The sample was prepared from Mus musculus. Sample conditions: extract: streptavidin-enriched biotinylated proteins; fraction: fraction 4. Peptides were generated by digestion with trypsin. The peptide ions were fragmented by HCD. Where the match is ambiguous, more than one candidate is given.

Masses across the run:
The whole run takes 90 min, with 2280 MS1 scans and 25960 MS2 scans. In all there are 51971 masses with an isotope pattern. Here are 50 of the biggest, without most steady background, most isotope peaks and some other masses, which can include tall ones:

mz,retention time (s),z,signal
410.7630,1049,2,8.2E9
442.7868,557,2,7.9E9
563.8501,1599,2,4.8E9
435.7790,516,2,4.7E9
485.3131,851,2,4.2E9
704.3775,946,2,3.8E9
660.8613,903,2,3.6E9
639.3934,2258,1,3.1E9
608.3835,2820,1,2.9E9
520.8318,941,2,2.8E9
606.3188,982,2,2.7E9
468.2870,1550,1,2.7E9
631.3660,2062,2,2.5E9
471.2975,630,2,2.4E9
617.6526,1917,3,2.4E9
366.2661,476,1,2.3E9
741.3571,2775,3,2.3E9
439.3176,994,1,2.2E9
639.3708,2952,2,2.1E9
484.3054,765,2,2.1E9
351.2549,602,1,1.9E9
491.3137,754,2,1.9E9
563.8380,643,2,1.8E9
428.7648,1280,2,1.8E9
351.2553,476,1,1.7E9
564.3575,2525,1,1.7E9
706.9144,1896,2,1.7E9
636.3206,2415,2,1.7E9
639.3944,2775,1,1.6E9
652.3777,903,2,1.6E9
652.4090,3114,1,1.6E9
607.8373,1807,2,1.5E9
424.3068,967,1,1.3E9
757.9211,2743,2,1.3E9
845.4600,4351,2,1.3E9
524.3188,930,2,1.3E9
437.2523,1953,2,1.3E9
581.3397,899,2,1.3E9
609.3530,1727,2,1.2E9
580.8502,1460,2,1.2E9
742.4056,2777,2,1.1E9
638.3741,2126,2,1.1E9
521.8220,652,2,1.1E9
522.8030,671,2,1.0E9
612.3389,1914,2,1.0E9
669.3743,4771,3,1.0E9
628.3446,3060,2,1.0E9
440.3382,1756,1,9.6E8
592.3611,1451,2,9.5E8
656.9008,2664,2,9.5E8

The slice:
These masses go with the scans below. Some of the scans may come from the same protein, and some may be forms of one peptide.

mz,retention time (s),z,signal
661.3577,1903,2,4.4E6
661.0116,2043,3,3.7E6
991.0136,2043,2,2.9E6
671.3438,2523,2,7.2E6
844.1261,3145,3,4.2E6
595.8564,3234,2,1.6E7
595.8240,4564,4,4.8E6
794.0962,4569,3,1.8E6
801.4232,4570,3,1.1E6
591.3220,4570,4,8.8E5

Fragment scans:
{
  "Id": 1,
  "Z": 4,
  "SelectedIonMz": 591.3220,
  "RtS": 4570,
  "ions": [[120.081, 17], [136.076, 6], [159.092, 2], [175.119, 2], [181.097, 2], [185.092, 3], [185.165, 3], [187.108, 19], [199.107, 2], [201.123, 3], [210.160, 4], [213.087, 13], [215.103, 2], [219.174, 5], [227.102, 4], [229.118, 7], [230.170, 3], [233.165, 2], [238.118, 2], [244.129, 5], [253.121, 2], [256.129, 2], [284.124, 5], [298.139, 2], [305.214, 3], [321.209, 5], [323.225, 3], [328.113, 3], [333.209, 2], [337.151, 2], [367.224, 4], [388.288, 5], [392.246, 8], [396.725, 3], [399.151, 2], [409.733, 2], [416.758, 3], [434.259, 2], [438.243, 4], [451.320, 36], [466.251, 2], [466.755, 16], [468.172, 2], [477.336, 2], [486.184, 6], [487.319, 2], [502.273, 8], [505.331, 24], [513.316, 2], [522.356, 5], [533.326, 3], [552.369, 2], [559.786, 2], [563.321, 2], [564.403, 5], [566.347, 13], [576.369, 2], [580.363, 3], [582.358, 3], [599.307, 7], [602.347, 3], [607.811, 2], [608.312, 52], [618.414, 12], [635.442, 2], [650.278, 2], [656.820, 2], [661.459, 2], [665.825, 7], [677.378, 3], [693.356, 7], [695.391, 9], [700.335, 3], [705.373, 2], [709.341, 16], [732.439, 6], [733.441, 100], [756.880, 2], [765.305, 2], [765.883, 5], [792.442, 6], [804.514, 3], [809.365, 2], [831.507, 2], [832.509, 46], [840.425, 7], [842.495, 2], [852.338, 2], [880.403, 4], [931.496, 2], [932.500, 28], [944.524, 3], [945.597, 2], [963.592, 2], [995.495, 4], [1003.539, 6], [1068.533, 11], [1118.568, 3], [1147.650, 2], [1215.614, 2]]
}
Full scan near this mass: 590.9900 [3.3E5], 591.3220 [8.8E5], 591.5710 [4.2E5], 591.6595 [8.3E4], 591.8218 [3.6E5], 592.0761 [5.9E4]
Hits:
1. (tmtpro)-SLLDVISDPDAGT(-h2o)PEDK(tmtpro) [probable]
Source protein: Sec1 family domain-containing protein 1 (Scfd1, Q8BRF7)
Peak labels: int T(-h2o)P (181.097); int DP-CO (185.092); int DV-CO (187.108); int PE-CO (199.107); int IS (201.123); int DP (213.087); int DV (215.103); int PE (227.102); int LD (229.118); int GT(-h2o)P (238.118); int PDA (284.124); tag ion (305.214); int DPD (328.113); b1+ (392.246); y4++ (396.725); int DPDA (399.151); y5++ (438.243); y1+ (451.320); y6++ (466.755); a2+ (477.336); b2-H2O+ (487.319); y7++ (502.273); b2+ (505.331); y8++ (559.786); y2+ (566.347); y9-H2O++ (599.307); y9++ (608.312); b3+ (618.414); y10-H2O++ (656.820); y10++ (665.825); y3-H2O+ (677.378); y3+ (695.391); y11-H2O++ (700.335); y11++ (709.341); b4+ (733.441); y12-H2O++ (756.880); y12++ (765.883); y4+ (792.442); a5+ (804.514); b5+ (832.509); y6+ (932.500); b6+ (945.597); y7+ (1003.539); y8+ (1118.568); b8+ (1147.650); y9+ (1215.614)

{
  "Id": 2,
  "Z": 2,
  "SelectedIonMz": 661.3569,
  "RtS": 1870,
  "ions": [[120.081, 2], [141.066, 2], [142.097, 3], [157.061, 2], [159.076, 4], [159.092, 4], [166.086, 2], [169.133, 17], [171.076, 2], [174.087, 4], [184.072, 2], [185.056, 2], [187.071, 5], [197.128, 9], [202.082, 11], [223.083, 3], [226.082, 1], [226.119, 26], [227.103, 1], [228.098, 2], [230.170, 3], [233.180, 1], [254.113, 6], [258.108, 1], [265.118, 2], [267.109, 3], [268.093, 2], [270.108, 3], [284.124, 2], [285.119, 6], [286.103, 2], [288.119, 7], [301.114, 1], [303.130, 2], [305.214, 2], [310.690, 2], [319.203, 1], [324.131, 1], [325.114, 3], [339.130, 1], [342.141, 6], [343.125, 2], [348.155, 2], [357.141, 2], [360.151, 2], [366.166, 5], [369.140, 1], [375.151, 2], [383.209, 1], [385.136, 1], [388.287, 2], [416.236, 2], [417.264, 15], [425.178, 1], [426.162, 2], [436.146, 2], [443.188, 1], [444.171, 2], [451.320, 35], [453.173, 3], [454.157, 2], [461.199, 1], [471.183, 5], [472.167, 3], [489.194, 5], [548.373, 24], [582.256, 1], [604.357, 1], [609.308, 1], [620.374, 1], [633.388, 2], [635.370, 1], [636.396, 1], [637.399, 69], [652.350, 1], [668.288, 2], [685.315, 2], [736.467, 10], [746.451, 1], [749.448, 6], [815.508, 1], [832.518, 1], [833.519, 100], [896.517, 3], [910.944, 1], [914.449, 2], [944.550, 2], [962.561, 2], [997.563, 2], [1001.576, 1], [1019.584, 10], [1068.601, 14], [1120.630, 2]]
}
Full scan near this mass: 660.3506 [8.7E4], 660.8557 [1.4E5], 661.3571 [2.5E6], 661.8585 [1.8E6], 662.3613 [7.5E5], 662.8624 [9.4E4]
Hits:
1. NSTGEPVWK(tmtpro) [secure]
Source protein: Sec1 family domain-containing protein 1 (Scfd1, Q8BRF7)
Peak labels: int TG-H2O (141.066); int TG (159.076); imm(W) (159.092); int PV-CO (169.133); a2+ (174.087); b2-H2O+ (184.072); b2-NH3+ (185.056); int GE (187.071); int PV (197.128); b2+ (202.082); int EP (227.103); int TGE-H2O (270.108); int GEP (284.124); b3-H2O+ (285.119); b3-NH3+ (286.103); int TGE (288.119); b3+ (303.130); tag ion (305.214); b4-H2O+ (342.141); b4-NH3+ (343.125); b4+ (360.151); int STGE (375.151); int PVW (383.209); y4++ (417.264); y1+ (451.320); a5+ (461.199); b5-H2O+ (471.183); b5-NH3+ (472.167); b5+ (489.194); y2-NH3+ (620.374); y2+ (637.399); precursor-H2O++ (652.350); b7-NH3+ (668.288); b7+ (685.315); y3+ (736.467); y4-H2O+ (815.508); y4+ (833.519); y5-H2O+ (944.550); y5+ (962.561); y6-H2O+ (1001.576); y6+ (1019.584); y7+ (1120.630)

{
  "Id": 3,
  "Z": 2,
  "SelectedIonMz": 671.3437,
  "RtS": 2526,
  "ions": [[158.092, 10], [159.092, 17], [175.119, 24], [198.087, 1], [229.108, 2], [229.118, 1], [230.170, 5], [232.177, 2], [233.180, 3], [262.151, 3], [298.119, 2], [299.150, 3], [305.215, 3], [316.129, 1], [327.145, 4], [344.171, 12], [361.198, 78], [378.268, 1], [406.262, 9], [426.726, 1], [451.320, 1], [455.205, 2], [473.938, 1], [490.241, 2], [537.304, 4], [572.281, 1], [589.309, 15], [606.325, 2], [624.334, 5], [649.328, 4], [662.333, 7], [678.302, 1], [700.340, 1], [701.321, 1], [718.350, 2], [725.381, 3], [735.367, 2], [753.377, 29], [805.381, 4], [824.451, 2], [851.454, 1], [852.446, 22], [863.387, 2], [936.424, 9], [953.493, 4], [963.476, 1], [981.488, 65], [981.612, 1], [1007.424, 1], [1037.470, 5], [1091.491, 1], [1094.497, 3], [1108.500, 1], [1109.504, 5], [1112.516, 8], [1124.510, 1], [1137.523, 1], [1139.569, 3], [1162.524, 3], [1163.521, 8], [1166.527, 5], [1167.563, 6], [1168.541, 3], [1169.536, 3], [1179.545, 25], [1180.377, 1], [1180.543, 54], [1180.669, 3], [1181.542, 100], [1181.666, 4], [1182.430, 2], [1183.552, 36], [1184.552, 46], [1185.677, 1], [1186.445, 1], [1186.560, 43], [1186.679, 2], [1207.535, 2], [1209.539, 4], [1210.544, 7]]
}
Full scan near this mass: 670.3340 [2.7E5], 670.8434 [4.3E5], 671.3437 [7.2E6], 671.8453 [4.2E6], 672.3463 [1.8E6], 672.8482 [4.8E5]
Hits:
1. (tmtpro)-TMSEVEWR [secure]
Source protein: Signal recognition particle subunit SRP68 (Srp68, Q8BMA6)
Peak labels: y1-NH3+ (158.092); imm(W) (159.092); y1+ (175.119); int EV (229.118); int EW-H2O (298.119); tag ion (305.215); int EW (316.129); y2-NH3+ (344.171); y2+ (361.198); a1+ (378.268); b1+ (406.262); y3+ (490.241); b2+ (537.304); y4-NH3+ (572.281); y4+ (589.309); b3-H2O+ (606.325); b3+ (624.334); precursor-H2O++ (662.333); y5-H2O+ (700.340); y5-NH3+ (701.321); y5+ (718.350); a4+ (725.381); b4-H2O+ (735.367); b4+ (753.377); y6+ (805.381); a5+ (824.451); b5+ (852.446); y7+ (936.424); a6+ (953.493); b6-H2O+ (963.476); b6+ (981.488); a7+ (1139.569); b7+ (1167.563)

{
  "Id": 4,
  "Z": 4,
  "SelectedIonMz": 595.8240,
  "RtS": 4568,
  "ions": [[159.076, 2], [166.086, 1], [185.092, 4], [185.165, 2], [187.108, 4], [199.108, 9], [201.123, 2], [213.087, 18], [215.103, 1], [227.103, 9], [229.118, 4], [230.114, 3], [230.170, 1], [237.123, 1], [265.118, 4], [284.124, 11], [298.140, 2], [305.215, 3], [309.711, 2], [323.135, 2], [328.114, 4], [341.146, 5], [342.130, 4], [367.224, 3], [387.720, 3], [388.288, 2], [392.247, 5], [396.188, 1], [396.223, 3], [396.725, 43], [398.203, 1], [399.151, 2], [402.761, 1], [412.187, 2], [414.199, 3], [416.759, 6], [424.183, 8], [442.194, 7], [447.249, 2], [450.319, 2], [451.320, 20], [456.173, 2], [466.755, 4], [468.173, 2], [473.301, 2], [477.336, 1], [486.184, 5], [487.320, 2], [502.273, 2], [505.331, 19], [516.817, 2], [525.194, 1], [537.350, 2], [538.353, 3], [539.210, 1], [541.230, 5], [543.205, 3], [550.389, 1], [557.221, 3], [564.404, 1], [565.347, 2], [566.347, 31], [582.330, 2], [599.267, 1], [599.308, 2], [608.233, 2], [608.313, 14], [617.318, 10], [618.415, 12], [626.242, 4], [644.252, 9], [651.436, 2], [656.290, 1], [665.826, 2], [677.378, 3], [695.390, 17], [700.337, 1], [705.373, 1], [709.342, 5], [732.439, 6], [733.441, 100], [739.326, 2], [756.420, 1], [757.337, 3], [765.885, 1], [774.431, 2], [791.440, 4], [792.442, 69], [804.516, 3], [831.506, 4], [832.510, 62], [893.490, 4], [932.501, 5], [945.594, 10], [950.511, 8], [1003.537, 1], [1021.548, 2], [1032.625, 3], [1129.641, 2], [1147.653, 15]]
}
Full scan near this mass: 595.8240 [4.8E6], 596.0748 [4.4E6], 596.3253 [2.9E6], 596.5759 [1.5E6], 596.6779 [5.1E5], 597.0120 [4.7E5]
Relative to scan 1, the neutral mass is about 18.01 Da heavier. Recurring here: that scan's b5+, b6+, b8+, y1+, y2+, y3+, y4+ and y4++. Moved by the same mass, divided by the ion's charge: scan 1's y5++ to 447.249, y6+ to 950.511, y7+ to 1021.548, y9++ to 617.318.
Hits:
1. (tmtpro)-SLLDVISDPDAGTPEDK(tmtpro) [secure]
Source protein: Sec1 family domain-containing protein 1 (Scfd1, Q8BRF7)
Peak labels: int GT (159.076); int DP-CO (185.092); int DV-CO (187.108); int TP (199.108); int IS (201.123); int DP (213.087); int DV (215.103); int PE (227.103); int LD (229.118); int AGT (230.114); int PDA (284.124); tag ion (305.215); int DPD (328.114); int PDAG (341.146); int PED (342.130); y4-H2O++ (387.720); b1+ (392.247); y4++ (396.725); int DPDA (399.151); int PDAGT (442.194); y5++ (447.249); y1+ (451.320); y6-H2O++ (466.755); a2+ (477.336); b2-H2O+ (487.320); y7-H2O++ (502.273); b2+ (505.331); y2+ (566.347); y9-H2O++ (608.313); y9++ (617.318); b3+ (618.415); y10-H2O++ (665.826); y3-H2O+ (677.378); y3+ (695.390); y11-H2O++ (709.342); b4+ (733.441); y12-H2O++ (765.885); y4-H2O+ (774.431); y4+ (792.442); a5+ (804.516); b5+ (832.510); y5+ (893.490); y6-H2O+ (932.501); b6+ (945.594); y6+ (950.511); y7-H2O+ (1003.537); y7+ (1021.548); b7+ (1032.625); b8-H2O+ (1129.641); b8+ (1147.653)

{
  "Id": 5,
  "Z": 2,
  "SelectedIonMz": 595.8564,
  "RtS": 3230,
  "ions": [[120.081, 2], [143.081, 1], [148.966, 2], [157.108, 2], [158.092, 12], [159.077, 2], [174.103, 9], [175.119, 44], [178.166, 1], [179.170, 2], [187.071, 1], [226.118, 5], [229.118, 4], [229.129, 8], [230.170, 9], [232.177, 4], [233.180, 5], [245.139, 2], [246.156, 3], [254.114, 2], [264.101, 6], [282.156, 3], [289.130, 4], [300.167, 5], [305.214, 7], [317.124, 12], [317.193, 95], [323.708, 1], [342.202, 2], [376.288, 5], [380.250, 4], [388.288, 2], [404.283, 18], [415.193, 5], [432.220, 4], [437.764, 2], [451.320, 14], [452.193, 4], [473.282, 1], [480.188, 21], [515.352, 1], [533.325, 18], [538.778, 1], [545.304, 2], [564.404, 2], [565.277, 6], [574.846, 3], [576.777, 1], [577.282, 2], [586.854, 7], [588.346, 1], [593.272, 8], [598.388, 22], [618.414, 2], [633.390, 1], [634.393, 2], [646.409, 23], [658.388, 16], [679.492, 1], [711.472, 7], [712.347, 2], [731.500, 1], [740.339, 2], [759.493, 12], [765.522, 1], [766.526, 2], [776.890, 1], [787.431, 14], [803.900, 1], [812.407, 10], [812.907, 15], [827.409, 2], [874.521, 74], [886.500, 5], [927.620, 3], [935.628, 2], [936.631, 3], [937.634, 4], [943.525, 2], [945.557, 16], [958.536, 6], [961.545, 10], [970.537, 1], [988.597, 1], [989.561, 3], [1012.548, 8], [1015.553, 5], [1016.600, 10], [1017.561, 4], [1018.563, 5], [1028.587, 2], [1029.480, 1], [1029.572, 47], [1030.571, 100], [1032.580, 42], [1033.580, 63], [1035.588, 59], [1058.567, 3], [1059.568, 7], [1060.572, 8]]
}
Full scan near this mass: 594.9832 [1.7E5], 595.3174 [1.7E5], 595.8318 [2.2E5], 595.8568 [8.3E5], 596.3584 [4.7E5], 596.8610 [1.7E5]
Hits:
1. (tmtpro)-VELLDAAR [secure]
Source protein: N-acylglucosamine 2-epimerase (Renbp, P82343)
Peak labels: y1-H2O+ (157.108); y1-NH3+ (158.092); y1+ (175.119); y2-NH3+ (229.129); y2+ (246.156); y3-NH3+ (300.167); tag ion (305.214); y3+ (317.193); int LLD (342.202); a1+ (376.288); b1+ (404.283); y4-NH3+ (415.193); y4+ (432.220); b2+ (533.325); y5+ (545.304); precursor-H2O++ (586.854); a3+ (618.414); b3+ (646.409); y6+ (658.388); a4+ (731.500); b4+ (759.493); y7+ (787.431); b5+ (874.521); b6+ (945.557); a7+ (988.597); b7+ (1016.600)

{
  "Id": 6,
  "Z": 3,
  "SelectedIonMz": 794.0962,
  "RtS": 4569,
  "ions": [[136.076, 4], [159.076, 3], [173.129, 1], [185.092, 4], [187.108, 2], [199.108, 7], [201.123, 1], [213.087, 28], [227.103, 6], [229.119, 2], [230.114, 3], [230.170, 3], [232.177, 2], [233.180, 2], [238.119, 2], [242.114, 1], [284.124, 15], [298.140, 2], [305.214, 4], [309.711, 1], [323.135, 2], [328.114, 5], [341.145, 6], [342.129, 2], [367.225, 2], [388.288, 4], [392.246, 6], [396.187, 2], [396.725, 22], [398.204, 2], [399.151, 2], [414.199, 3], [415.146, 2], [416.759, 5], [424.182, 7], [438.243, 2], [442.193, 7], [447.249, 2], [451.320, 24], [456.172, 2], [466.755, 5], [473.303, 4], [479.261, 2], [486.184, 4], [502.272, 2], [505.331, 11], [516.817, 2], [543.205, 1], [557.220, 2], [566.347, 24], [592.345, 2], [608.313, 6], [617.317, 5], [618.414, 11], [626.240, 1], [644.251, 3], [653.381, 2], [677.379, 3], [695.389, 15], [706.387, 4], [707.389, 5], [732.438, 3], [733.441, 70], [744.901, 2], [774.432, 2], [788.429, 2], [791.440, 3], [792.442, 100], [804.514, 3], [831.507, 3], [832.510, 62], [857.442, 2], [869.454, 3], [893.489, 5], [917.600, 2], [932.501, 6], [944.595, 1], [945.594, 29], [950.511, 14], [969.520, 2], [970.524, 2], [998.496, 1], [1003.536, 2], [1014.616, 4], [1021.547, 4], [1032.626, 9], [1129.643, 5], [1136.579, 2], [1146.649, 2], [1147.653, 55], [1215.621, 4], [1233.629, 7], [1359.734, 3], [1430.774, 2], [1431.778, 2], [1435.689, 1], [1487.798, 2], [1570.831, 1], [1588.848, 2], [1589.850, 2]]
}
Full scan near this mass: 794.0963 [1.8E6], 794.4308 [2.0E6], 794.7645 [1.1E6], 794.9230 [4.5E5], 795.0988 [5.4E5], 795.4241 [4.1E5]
The same neutral mass as scan 4, at another charge and at about the same time. Shared peaks include scan 4's y3+, y4+, y4++, y5+, y5++, y6+, y7+ and y9++.
Hits:
1. (tmtpro)-SLLDVISDPDAGTPEDK(tmtpro) [secure]
Source protein: Sec1 family domain-containing protein 1 (Scfd1, Q8BRF7)
Peak labels: int GT (159.076); int IS-CO (173.129); int DP-CO (185.092); int TP (199.108); int IS (201.123); int DP (213.087); int PE (227.103); int LD (229.119); int AGT (230.114); int PDA (284.124); tag ion (305.214); int DPD (328.114); int PDAG (341.145); int PED (342.129); b1+ (392.246); y4++ (396.725); int DPDA (399.151); int SDPD (415.146); y5-H2O++ (438.243); int PDAGT (442.193); y5++ (447.249); y1+ (451.320); y6-H2O++ (466.755); y7-H2O++ (502.272); b2+ (505.331); y2+ (566.347); y9-H2O++ (608.313); y9++ (617.317); b3+ (618.414); y3-H2O+ (677.379); y3+ (695.389); b4+ (733.441); y4-H2O+ (774.432); y4+ (792.442); a5+ (804.514); b5+ (832.510); y5+ (893.489); a6+ (917.600); y6-H2O+ (932.501); b6+ (945.594); y6+ (950.511); y7-H2O+ (1003.536); b7-H2O+ (1014.616); y7+ (1021.547); b7+ (1032.626); b8-H2O+ (1129.643); y8+ (1136.579); b8+ (1147.653); y9-H2O+ (1215.621); y9+ (1233.629); b10+ (1359.734); b11+ (1430.774); b11+ 13C (1431.778); y11+ (1435.689); b12+ (1487.798); b13-H2O+ (1570.831); b13+ (1588.848); b13+ 13C (1589.850)

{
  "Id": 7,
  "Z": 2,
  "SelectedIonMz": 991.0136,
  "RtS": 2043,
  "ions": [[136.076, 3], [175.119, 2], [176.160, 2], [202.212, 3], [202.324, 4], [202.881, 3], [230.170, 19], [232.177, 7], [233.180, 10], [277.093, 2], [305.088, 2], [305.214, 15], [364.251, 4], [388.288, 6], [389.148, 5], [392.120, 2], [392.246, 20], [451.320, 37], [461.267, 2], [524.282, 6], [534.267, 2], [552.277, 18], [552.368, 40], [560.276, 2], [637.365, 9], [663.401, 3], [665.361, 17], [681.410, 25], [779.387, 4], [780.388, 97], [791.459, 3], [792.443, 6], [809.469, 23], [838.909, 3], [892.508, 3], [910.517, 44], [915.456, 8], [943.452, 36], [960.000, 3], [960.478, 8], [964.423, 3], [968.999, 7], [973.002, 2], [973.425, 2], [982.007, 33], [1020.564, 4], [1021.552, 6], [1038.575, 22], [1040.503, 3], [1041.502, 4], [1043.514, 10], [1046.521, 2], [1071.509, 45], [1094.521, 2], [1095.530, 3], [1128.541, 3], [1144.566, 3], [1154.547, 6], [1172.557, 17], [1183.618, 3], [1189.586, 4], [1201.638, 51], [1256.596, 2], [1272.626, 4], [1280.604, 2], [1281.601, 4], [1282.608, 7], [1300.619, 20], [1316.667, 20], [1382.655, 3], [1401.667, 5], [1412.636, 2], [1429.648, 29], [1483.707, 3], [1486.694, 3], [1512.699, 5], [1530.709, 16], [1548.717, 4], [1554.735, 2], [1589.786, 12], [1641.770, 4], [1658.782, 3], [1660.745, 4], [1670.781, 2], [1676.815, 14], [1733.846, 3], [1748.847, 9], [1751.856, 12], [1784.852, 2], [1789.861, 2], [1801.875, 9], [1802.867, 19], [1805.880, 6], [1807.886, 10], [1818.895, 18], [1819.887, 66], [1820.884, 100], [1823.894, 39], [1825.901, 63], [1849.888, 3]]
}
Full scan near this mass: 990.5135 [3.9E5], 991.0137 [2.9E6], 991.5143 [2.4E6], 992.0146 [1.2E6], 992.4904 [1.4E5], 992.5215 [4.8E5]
Hits:
1. (tmtpro)-SC(cam)LDYQTQETK(tmtpro) [secure]
Source protein: A-kinase anchor protein 10, mitochondrial (Akap10, O88845)
Peak labels: imm(Y) (136.076); tag ion (305.214); a1+ (364.251); int C(cam)LD (389.148); b1+ (392.246); y1+ (451.320); a2+ (524.282); b2-H2O+ (534.267); b2+ (552.277); y2+ (552.368); a3+ (637.365); y3-H2O+ (663.401); b3+ (665.361); y3+ (681.410); b4+ (780.388); y4-H2O+ (791.459); y4-NH3+ (792.443); y4+ (809.469); y5-H2O+ (892.508); y5+ (910.517); a5+ (915.456); b5+ (943.452); precursor-H2O++ (982.007); y6-H2O+ (1020.564); y6-NH3+ (1021.552); y6+ (1038.575); a6+ (1043.514); b6+ (1071.509); a7+ (1144.566); b7-H2O+ (1154.547); b7+ (1172.557); y7-H2O+ (1183.618); y7+ (1201.638); a8+ (1272.626); b8-H2O+ (1282.608); b8+ (1300.619); y8+ (1316.667); a9+ (1401.667); b9-NH3+ (1412.636); b9+ (1429.648); b10-H2O+ (1512.699); b10+ (1530.709); y10+ (1589.786)

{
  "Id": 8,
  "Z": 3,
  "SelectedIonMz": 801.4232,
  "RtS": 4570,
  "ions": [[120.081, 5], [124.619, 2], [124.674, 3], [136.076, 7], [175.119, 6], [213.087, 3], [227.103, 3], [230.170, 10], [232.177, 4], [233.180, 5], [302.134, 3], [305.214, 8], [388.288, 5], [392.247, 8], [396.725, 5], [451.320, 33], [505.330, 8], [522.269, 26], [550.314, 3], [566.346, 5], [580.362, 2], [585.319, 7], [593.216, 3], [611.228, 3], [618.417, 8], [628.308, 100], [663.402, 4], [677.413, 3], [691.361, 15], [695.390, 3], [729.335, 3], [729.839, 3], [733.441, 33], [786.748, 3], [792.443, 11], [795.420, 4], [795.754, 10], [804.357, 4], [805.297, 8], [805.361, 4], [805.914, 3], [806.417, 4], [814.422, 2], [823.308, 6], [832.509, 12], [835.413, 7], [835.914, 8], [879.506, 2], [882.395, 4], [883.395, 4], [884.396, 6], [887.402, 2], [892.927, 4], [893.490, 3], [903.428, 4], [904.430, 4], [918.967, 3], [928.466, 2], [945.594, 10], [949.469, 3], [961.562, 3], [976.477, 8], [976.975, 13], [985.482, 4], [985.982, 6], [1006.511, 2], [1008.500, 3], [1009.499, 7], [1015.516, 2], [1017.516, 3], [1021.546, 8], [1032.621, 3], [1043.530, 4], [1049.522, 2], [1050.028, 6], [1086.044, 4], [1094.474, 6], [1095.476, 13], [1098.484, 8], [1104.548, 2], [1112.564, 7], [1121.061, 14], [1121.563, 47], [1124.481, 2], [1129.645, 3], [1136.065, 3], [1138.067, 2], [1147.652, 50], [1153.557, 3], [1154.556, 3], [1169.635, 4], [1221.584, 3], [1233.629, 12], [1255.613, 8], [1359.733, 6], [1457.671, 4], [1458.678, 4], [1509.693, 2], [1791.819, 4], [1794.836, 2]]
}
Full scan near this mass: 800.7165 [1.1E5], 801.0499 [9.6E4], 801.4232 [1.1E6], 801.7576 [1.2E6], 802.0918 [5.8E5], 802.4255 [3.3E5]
Hits: no reliable match

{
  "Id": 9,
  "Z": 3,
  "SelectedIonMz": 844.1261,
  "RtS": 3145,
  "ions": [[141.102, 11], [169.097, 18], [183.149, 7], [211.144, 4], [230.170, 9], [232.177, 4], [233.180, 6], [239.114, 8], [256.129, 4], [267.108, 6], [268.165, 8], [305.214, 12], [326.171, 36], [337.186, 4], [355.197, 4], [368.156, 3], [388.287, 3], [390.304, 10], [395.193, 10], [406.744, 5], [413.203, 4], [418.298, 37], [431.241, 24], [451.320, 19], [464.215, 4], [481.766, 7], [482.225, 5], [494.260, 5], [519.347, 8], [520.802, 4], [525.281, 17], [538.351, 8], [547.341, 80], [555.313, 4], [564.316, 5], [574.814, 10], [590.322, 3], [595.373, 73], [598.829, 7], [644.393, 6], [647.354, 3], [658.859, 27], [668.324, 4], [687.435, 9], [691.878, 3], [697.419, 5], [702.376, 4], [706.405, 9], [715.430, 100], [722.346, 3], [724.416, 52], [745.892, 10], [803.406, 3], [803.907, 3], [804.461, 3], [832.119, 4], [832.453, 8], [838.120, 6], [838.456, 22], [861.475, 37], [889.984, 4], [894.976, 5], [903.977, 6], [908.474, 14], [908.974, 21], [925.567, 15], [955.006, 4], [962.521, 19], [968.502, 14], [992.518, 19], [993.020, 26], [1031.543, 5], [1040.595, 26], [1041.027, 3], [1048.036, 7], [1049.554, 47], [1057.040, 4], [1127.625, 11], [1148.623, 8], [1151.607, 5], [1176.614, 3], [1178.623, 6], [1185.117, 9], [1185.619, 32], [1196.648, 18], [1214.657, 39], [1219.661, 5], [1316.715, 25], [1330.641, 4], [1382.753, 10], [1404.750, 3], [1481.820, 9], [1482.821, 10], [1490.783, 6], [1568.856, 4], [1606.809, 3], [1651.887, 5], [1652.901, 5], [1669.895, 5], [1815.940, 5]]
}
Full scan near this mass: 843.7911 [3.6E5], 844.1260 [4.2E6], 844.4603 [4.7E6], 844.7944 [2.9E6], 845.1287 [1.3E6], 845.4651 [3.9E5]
Hits:
1. (tmtpro)-LEPAPLDSSPAVSTHEGSK(tmtpro) [secure]
Source protein: N-acylglucosamine 2-epimerase (Renbp, P82343)
Peak labels: int PA-CO (141.102); int PA (169.097); int PL-CO (183.149); int PL (211.144); int TH (239.114); int SPA (256.129); int HE (267.108); int PAV (268.165); tag ion (305.214); int PLD (326.171); int SPAV (355.197); int THE (368.156); a1+ (390.304); int EPAP (395.193); int PLDS (413.203); b1+ (418.298); y5++ (431.241); y1+ (451.320); y6++ (481.766); int PAPLD (494.260); a2+ (519.347); y7++ (525.281); y2+ (538.351); b2+ (547.341); y8++ (574.814); y3+ (595.373); b3+ (644.393); y10++ (658.859); a4+ (687.435); b4-H2O+ (697.419); y11++ (702.376); y4-H2O+ (706.405); b4+ (715.430); y4+ (724.416); y12++ (745.892); y13++ (803.406); y13++ 13C (803.907); precursor-H2O+++ (838.120); precursor-NH3+++ (838.456); y5+ (861.475); b15-H2O++ (894.976); b15++ (903.977); y15++ (908.474); y15++ 13C (908.974); b6+ (925.567); y6+ (962.521); b16++ (968.502); y17++ (992.518); y17++ 13C (993.020); y7-H2O+ (1031.543); b7+ (1040.595); y18-H2O++ (1048.036); y7+ (1049.554); y18++ (1057.040); b8+ (1127.625); y8+ (1148.623); b9-H2O+ (1196.648); b9+ (1214.657); y9+ (1219.661); y10+ (1316.715); b11+ (1382.753); b12+ (1481.820); b12+ 13C (1482.821); y12+ (1490.783); b13+ (1568.856); b14-H2O+ (1651.887); b14-H2O+ 13C (1652.901); b14+ (1669.895); y15+ (1815.940)

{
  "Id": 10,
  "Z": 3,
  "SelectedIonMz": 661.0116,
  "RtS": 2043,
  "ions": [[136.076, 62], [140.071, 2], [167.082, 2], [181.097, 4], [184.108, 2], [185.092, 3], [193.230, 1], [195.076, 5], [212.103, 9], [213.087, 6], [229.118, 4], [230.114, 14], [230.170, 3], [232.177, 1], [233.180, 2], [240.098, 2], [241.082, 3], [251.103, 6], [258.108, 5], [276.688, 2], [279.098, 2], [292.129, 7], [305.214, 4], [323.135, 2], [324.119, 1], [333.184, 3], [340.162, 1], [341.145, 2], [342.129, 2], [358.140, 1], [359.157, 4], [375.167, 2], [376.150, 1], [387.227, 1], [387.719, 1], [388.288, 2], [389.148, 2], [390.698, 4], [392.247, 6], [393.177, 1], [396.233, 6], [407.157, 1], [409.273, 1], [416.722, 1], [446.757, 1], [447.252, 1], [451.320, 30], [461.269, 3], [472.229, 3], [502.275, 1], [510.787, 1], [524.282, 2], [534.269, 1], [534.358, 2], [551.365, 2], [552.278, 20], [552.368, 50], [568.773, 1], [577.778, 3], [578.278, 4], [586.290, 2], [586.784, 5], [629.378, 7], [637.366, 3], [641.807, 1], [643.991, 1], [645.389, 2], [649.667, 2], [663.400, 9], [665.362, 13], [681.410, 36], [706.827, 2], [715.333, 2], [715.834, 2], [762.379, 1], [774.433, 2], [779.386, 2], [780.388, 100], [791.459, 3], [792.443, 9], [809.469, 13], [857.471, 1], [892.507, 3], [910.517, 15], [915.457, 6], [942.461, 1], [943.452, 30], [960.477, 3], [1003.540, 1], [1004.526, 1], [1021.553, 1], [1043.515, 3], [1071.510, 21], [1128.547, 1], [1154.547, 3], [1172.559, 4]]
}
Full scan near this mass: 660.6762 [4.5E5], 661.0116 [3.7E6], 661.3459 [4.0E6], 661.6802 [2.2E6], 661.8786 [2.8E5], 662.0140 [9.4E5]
The same neutral mass as scan 7, in a different charge state and at about the same time. Shared peaks include that scan's b5+, b6+, b7+, y1+, y2+, y3+, y4+ and y5+.
Hits:
1. (tmtpro)-SC(cam)LDYQTQETK(tmtpro) [secure]
Source protein: A-kinase anchor protein 10, mitochondrial (Akap10, O88845)
Peak labels: imm(Y) (136.076); int QT-H2O (212.103); int LD (229.118); int QT (230.114); int QE-H2O (240.098); int DY-CO (251.103); int QE (258.108); y2++ (276.688); int DY (279.098); int YQ (292.129); tag ion (305.214); int TQE-H2O (341.145); int TQE (359.157); int YQT-H2O (375.167); int C(cam)LD (389.148); b1+ (392.247); int YQT (393.177); y4-H2O++ (396.233); int DYQ (407.157); y5-H2O++ (446.757); y5-NH3++ (447.252); y1+ (451.320); y6-H2O++ (510.787); a2+ (524.282); b2-H2O+ (534.269); y2-H2O+ (534.358); b2+ (552.278); y2+ (552.368); a3+ (637.366); y3-H2O+ (663.400); b3+ (665.362); y3+ (681.410); b4-H2O+ (762.379); b4+ (780.388); y4-H2O+ (791.459); y4-NH3+ (792.443); y4+ (809.469); y5-H2O+ (892.507); y5+ (910.517); a5+ (915.457); b5+ (943.452); y6-NH3+ (1021.553); a6+ (1043.515); b6+ (1071.510); b7-H2O+ (1154.547); b7+ (1172.559)

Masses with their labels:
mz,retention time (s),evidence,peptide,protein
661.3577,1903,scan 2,NSTGEPVWK(tmtpro),Scfd1
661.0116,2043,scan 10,(tmtpro)-SC(cam)LDYQTQETK(tmtpro),Akap10
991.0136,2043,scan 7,(tmtpro)-SC(cam)LDYQTQETK(tmtpro),Akap10
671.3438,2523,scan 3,(tmtpro)-TMSEVEWR,Srp68
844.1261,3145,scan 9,(tmtpro)-LEPAPLDSSPAVSTHEGSK(tmtpro),Renbp
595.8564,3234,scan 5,(tmtpro)-VELLDAAR,Renbp
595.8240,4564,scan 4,(tmtpro)-SLLDVISDPDAGTPEDK(tmtpro),Scfd1
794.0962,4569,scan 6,(tmtpro)-SLLDVISDPDAGTPEDK(tmtpro),Scfd1
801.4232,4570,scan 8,no label,-
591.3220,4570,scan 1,(tmtpro)-SLLDVISDPDAGT(-h2o)PEDK(tmtpro),Scfd1

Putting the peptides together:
- Scans 1, 2, 4 and 6: 2 peptides of Sec1 family domain-containing protein 1 (Scfd1, Q8BRF7). These scans cover residues 33-41 and 434-450 of its 639 residues.
- Scans 5 and 9: 2 peptides of N-acylglucosamine 2-epimerase (Renbp, P82343). These scans cover residues 78-85 and 401-419 of its 419 residues.